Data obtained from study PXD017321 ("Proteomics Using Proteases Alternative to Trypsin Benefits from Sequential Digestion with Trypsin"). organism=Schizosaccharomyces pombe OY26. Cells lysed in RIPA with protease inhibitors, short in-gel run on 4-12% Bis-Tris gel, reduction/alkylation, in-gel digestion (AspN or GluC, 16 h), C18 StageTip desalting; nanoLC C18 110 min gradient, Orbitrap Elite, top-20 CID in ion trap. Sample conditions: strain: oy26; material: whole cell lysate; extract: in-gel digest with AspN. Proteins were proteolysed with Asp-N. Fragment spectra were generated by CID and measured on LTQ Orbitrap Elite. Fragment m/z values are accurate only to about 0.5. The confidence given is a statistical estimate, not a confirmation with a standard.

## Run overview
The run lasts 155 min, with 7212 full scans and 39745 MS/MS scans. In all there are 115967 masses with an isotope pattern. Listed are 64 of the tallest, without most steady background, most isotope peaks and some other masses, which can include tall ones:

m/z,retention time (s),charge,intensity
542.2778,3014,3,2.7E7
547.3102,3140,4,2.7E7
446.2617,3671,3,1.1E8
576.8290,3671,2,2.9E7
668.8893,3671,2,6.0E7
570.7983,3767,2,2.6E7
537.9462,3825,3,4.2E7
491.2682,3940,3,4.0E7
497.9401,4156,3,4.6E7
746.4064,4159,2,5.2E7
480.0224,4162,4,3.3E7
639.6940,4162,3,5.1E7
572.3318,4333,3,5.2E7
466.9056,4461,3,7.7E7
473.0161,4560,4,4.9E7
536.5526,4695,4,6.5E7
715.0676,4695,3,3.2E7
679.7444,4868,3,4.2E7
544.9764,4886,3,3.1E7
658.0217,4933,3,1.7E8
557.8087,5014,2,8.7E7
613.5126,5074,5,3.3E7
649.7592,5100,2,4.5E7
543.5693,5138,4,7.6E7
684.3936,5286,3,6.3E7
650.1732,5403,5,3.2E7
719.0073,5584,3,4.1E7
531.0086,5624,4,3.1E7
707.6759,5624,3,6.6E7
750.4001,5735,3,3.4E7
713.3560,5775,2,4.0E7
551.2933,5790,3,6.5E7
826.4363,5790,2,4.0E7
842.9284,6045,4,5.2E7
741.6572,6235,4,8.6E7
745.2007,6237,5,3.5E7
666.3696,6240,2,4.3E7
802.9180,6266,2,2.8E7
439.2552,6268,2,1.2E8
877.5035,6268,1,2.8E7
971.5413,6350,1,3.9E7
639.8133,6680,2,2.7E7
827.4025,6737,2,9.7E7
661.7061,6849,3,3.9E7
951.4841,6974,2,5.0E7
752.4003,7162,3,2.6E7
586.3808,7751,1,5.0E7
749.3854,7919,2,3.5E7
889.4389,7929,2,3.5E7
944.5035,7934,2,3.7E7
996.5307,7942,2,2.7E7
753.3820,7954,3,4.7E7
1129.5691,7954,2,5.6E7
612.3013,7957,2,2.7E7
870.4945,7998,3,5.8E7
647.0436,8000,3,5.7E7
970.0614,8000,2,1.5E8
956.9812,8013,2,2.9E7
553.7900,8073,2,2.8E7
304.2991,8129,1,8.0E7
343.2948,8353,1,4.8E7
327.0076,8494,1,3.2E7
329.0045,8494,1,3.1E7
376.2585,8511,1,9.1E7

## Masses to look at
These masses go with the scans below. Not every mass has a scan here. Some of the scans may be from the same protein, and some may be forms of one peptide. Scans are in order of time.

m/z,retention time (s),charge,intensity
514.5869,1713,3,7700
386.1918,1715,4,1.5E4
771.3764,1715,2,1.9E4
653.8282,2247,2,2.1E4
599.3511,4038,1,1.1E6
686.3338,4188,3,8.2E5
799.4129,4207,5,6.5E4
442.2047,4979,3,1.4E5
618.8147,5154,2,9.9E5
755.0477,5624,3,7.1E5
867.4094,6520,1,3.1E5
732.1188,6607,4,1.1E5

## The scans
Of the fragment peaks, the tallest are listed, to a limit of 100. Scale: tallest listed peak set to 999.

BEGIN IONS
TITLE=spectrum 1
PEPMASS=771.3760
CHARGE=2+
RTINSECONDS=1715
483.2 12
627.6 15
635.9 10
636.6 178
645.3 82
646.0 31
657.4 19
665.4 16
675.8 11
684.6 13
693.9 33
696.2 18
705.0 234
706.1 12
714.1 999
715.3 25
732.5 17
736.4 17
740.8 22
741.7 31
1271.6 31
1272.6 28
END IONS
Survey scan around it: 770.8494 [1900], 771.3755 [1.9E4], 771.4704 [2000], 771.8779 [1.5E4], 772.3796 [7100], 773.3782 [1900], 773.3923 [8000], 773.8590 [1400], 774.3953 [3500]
Putative peptide: DPRNPKAGKYGSDH
P(correct): 90%
Peak annotations: 714.1 y13++; 705.0 y13-H2O++; 636.6 b12++; 693.9 b13++; 1271.6 b12+; 1272.6 b12+ M+1

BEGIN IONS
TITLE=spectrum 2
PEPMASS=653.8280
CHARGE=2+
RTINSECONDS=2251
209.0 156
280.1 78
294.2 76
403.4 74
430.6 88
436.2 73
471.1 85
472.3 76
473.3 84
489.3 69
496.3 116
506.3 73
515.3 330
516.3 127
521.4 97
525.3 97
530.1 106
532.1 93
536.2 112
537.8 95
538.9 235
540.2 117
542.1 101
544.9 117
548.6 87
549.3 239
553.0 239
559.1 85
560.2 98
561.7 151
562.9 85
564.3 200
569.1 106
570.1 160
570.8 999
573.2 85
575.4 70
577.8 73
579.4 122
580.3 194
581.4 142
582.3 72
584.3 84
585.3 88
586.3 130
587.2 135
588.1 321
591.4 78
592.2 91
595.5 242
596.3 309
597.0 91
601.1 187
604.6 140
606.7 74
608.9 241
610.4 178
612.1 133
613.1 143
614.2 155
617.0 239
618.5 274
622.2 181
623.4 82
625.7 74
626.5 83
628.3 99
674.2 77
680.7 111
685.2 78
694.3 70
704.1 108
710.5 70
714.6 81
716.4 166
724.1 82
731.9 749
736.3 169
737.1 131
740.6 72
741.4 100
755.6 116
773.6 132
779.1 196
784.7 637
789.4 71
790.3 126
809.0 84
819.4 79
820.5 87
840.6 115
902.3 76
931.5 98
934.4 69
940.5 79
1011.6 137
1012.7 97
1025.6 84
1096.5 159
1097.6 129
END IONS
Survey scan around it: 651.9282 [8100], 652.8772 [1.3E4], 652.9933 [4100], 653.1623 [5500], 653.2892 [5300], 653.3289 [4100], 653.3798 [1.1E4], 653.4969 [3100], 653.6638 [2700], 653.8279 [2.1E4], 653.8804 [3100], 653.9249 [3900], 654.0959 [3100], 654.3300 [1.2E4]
Putative peptide: DEKGSSSQKELV
P(correct): 90%
Peak annotations: 596.3 y11++; 586.3 b6-H2O+; 790.3 y7+; 819.4 b8+; 674.2 b7-NH3+; 489.3 a5+; 934.4 y9+

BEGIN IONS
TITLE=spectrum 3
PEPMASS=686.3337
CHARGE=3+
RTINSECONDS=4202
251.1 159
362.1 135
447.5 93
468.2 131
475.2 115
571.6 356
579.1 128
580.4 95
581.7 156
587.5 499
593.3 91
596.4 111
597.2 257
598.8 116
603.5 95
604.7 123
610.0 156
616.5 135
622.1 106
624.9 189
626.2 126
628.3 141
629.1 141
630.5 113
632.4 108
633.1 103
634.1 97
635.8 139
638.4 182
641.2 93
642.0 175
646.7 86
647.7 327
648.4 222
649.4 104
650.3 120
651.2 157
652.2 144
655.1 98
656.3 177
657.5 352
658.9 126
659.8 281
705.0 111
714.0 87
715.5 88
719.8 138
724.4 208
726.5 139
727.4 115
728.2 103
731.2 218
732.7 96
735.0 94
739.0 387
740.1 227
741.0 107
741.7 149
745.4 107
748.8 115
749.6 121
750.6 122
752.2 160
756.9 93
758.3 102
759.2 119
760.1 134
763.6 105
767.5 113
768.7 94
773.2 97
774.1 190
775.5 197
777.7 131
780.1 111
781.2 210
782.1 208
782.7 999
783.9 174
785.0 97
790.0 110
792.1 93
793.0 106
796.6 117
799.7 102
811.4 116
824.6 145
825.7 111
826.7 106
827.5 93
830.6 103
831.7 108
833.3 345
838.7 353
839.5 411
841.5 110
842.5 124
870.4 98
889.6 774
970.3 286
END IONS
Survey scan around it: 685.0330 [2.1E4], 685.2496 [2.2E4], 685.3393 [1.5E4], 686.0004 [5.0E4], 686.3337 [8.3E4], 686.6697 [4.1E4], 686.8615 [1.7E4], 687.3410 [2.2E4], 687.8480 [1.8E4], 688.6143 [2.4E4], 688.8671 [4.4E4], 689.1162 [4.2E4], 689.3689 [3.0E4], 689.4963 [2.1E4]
Putative peptide: none found

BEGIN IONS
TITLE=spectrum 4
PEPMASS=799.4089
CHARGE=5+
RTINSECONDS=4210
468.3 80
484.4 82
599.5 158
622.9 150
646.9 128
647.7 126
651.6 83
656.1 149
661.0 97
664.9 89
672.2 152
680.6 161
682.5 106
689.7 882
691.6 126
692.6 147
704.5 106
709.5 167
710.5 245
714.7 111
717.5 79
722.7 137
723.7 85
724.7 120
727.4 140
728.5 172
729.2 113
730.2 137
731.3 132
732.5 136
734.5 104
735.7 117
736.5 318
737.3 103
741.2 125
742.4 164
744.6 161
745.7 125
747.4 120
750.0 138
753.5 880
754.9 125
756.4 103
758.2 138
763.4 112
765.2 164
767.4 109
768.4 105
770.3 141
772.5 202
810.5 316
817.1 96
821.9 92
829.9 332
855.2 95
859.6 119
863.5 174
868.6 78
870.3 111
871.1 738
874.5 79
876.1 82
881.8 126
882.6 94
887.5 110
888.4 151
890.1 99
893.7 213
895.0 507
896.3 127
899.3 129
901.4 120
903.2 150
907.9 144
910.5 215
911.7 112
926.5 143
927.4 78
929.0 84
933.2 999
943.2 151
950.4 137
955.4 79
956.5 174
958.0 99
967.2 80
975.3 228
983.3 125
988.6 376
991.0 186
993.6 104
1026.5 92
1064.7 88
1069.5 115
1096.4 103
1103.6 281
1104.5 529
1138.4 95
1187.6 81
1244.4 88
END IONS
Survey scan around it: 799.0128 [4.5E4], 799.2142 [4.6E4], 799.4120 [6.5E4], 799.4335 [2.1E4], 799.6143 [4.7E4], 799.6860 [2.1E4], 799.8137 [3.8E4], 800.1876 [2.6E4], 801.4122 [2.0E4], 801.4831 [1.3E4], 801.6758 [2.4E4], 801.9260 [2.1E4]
Putative peptide: DDTPRGKEGIKLAFEKPEDFVLKPQREGGGNN[+0.9840]TYGK picked at isotope +1
P(correct): 50%
Close rivals: DDTPRGKEGIKLAFEKPEDFVLKPQREGGGN[+0.9840]NTYGK picked at isotope +1, probability 35%
Peak annotations (top candidate): 689.7 y13++; 871.1 y23+++; 895.0 y24+++; 829.9 b15++ or b22+++; 736.5 y20+++; 810.5 y15++; 893.7 b16++; 991.0 y18++; 956.5 b9+; 599.5 b11++; 770.3 b7+; 899.3 b8+; 691.6 b13++; 1069.5 b10+; 468.3 y4+; 868.6 y9+

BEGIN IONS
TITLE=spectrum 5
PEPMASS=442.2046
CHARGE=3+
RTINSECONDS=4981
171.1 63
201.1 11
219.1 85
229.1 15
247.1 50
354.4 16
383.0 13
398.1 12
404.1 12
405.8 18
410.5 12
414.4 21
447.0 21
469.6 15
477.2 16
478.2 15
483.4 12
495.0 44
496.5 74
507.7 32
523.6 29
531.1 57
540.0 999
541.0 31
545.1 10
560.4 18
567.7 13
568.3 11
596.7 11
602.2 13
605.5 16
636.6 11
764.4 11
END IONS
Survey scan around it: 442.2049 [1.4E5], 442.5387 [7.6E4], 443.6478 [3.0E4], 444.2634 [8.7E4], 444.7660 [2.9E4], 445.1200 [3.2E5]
Putative peptide: DMSVQGFFEHK
P(correct): 99%
Peak annotations: 540.0 y9++; 219.1 a2+; 496.5 y8++; 247.1 b2+; 447.0 y7++

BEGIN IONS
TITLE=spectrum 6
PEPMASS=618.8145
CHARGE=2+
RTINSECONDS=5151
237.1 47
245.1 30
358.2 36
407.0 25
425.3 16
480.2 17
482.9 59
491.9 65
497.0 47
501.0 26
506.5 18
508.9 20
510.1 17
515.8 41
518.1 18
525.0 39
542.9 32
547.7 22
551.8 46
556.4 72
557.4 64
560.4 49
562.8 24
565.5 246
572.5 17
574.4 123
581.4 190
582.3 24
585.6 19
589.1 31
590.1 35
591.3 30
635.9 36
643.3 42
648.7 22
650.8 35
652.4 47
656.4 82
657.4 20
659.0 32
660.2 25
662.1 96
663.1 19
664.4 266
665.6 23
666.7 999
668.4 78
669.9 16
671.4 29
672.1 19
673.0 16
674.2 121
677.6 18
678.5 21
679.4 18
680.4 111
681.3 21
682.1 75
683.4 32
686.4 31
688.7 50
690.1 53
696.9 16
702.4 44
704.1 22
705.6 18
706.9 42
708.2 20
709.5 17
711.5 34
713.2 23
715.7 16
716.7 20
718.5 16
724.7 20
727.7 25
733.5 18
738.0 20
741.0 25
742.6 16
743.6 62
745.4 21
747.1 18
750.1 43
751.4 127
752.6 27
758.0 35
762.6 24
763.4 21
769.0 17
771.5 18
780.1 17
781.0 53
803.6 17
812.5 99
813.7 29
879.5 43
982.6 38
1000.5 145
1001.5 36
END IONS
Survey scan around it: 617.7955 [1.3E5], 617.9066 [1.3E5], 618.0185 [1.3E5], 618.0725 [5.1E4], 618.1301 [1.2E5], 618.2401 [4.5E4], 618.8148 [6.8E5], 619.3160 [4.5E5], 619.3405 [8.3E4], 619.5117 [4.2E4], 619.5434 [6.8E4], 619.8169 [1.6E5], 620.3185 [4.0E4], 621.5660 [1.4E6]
Putative peptide: DELQAVRSTFA
P(correct): 99%
Peak annotations: 565.5 b10-H2O++; 581.4 y5+; 1000.5 b9+; 751.4 y7+; 574.4 b10++; 680.4 y6+; 812.5 b7+; 656.4 b6+; 237.1 y2+; 879.5 y8+; 982.6 b9-H2O+; 358.2 b3+; 1001.5 b9+ M+1; 245.1 b2+; 813.7 b7+ M+1; 752.6 y7+ M+1; 582.3 y5+ M+1; 681.3 y6+ M+1; 657.4 b6+ M+1

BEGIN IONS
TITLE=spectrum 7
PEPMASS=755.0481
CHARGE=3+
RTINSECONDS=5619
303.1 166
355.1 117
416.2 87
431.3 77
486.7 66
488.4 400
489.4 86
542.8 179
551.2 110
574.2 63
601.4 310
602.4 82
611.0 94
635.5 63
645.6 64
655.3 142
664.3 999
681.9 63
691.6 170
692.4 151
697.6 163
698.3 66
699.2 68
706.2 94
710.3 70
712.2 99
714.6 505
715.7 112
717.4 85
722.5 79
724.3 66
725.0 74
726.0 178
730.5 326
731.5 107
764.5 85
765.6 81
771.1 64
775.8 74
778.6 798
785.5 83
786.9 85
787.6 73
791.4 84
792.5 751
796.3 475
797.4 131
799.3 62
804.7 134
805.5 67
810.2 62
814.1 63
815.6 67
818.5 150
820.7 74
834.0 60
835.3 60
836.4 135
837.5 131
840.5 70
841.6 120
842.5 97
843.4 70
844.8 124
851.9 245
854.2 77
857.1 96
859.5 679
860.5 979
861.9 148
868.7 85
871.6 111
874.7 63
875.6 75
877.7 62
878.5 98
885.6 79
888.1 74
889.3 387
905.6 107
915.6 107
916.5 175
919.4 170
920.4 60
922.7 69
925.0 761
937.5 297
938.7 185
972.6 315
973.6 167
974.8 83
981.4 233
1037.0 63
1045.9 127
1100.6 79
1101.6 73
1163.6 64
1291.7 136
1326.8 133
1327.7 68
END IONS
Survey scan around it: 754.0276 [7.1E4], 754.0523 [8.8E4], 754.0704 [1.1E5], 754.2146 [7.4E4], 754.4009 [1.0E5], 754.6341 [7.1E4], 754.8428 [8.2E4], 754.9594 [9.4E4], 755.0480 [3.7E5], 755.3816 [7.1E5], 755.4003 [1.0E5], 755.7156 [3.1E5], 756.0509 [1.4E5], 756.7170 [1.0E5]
Putative peptide: [+42.0106]-MEIEKYTPEQIEELGKGAR
P(correct): 99%
Peak annotations: 664.3 y12++; 925.0 y16++; 859.5 y8+; 714.6 y13++; 796.3 y14++; 488.4 y5+; 730.5 y7+; 972.6 y9+; 601.4 y6+; 937.5 b7+; 981.4 y17++ or b16++; 919.4 b7-H2O+; 973.6 y9+ M+1; 303.1 b2+ or y3+; 818.5 b6-H2O+; 655.3 b5-H2O+; 1291.7 b10+; 836.4 b6+; 1326.8 y12+; 1045.9 y18++; 731.5 y7+ M+1; 416.2 b3+; 489.4 y5+ M+1; 602.4 y6+ M+1; 1100.6 y10+; 431.3 y4+; 1327.7 y12+ M+1; 1163.6 b9+

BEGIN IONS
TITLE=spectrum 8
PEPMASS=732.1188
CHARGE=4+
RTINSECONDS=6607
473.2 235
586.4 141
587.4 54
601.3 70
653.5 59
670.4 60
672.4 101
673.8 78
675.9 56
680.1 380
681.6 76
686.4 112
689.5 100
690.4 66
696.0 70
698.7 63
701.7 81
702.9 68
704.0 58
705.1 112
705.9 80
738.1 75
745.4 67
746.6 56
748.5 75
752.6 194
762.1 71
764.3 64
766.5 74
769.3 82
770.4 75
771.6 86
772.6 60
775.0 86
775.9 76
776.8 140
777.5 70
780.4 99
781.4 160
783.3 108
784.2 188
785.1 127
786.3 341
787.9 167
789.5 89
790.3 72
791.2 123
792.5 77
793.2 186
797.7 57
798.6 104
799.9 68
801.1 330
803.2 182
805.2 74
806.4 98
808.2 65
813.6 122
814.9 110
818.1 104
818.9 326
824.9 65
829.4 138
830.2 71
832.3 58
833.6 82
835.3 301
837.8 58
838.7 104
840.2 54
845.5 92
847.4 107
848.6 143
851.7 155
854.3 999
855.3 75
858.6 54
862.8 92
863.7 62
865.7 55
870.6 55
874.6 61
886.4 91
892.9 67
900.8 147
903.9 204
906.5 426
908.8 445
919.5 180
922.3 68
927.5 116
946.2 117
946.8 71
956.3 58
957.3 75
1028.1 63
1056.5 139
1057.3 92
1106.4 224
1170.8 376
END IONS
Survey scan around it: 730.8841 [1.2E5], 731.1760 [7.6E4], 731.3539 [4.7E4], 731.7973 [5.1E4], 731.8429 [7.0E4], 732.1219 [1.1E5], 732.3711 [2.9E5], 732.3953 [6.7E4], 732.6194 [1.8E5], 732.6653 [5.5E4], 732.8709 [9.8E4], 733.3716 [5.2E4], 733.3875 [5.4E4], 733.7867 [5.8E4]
Putative peptide: DSYGFTPLHFALAEGHPDVGVELVRAGA
P(correct): 95%
Peak annotations: 854.3 y25+++; 908.8 y26+++; 1170.8 b22++; 786.3 y23+++; 818.9 b23+++; 835.3 y24+++; 473.2 y5+; 1106.4 b21++; 586.4 y6+; 1056.5 b20++; 845.5 y17++; 587.4 y6+ M+1

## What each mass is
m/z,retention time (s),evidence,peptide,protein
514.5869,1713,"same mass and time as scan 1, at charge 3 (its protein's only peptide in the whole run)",DPRNPKAGKYGSDH,atp18 (rests on one peptide)
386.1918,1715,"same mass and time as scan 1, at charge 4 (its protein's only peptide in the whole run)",DPRNPKAGKYGSDH,atp18 (rests on one peptide)
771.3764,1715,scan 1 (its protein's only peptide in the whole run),DPRNPKAGKYGSDH,atp18 (rests on one peptide)
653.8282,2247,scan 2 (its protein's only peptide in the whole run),DEKGSSSQKELV,sda1 (rests on one peptide)
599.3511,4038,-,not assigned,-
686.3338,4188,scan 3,not assigned,-
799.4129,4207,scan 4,DDTPRGKEGIKLAFEKPEDFVLKPQREGGGNN[+0.9840]TYGK picked at isotope +1 (uncertain),gsa1
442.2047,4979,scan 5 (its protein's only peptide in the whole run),DMSVQGFFEHK,SPAC25H1.08c (rests on one peptide)
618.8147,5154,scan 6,DELQAVRSTFA,gsa1
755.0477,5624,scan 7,[+42.0106]-MEIEKYTPEQIEELGKGAR,gsa1
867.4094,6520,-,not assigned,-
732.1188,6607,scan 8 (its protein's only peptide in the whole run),DSYGFTPLHFALAEGHPDVGVELVRAGA,SPAC6C3.08 (rests on one peptide)

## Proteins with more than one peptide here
- Scans 4, 6 and 7: 3 peptides of Glutathione synthetase large chain (gsa1, P35669). These scans cover residues 1-19, 349-359 and 365-400 of its 498 residues.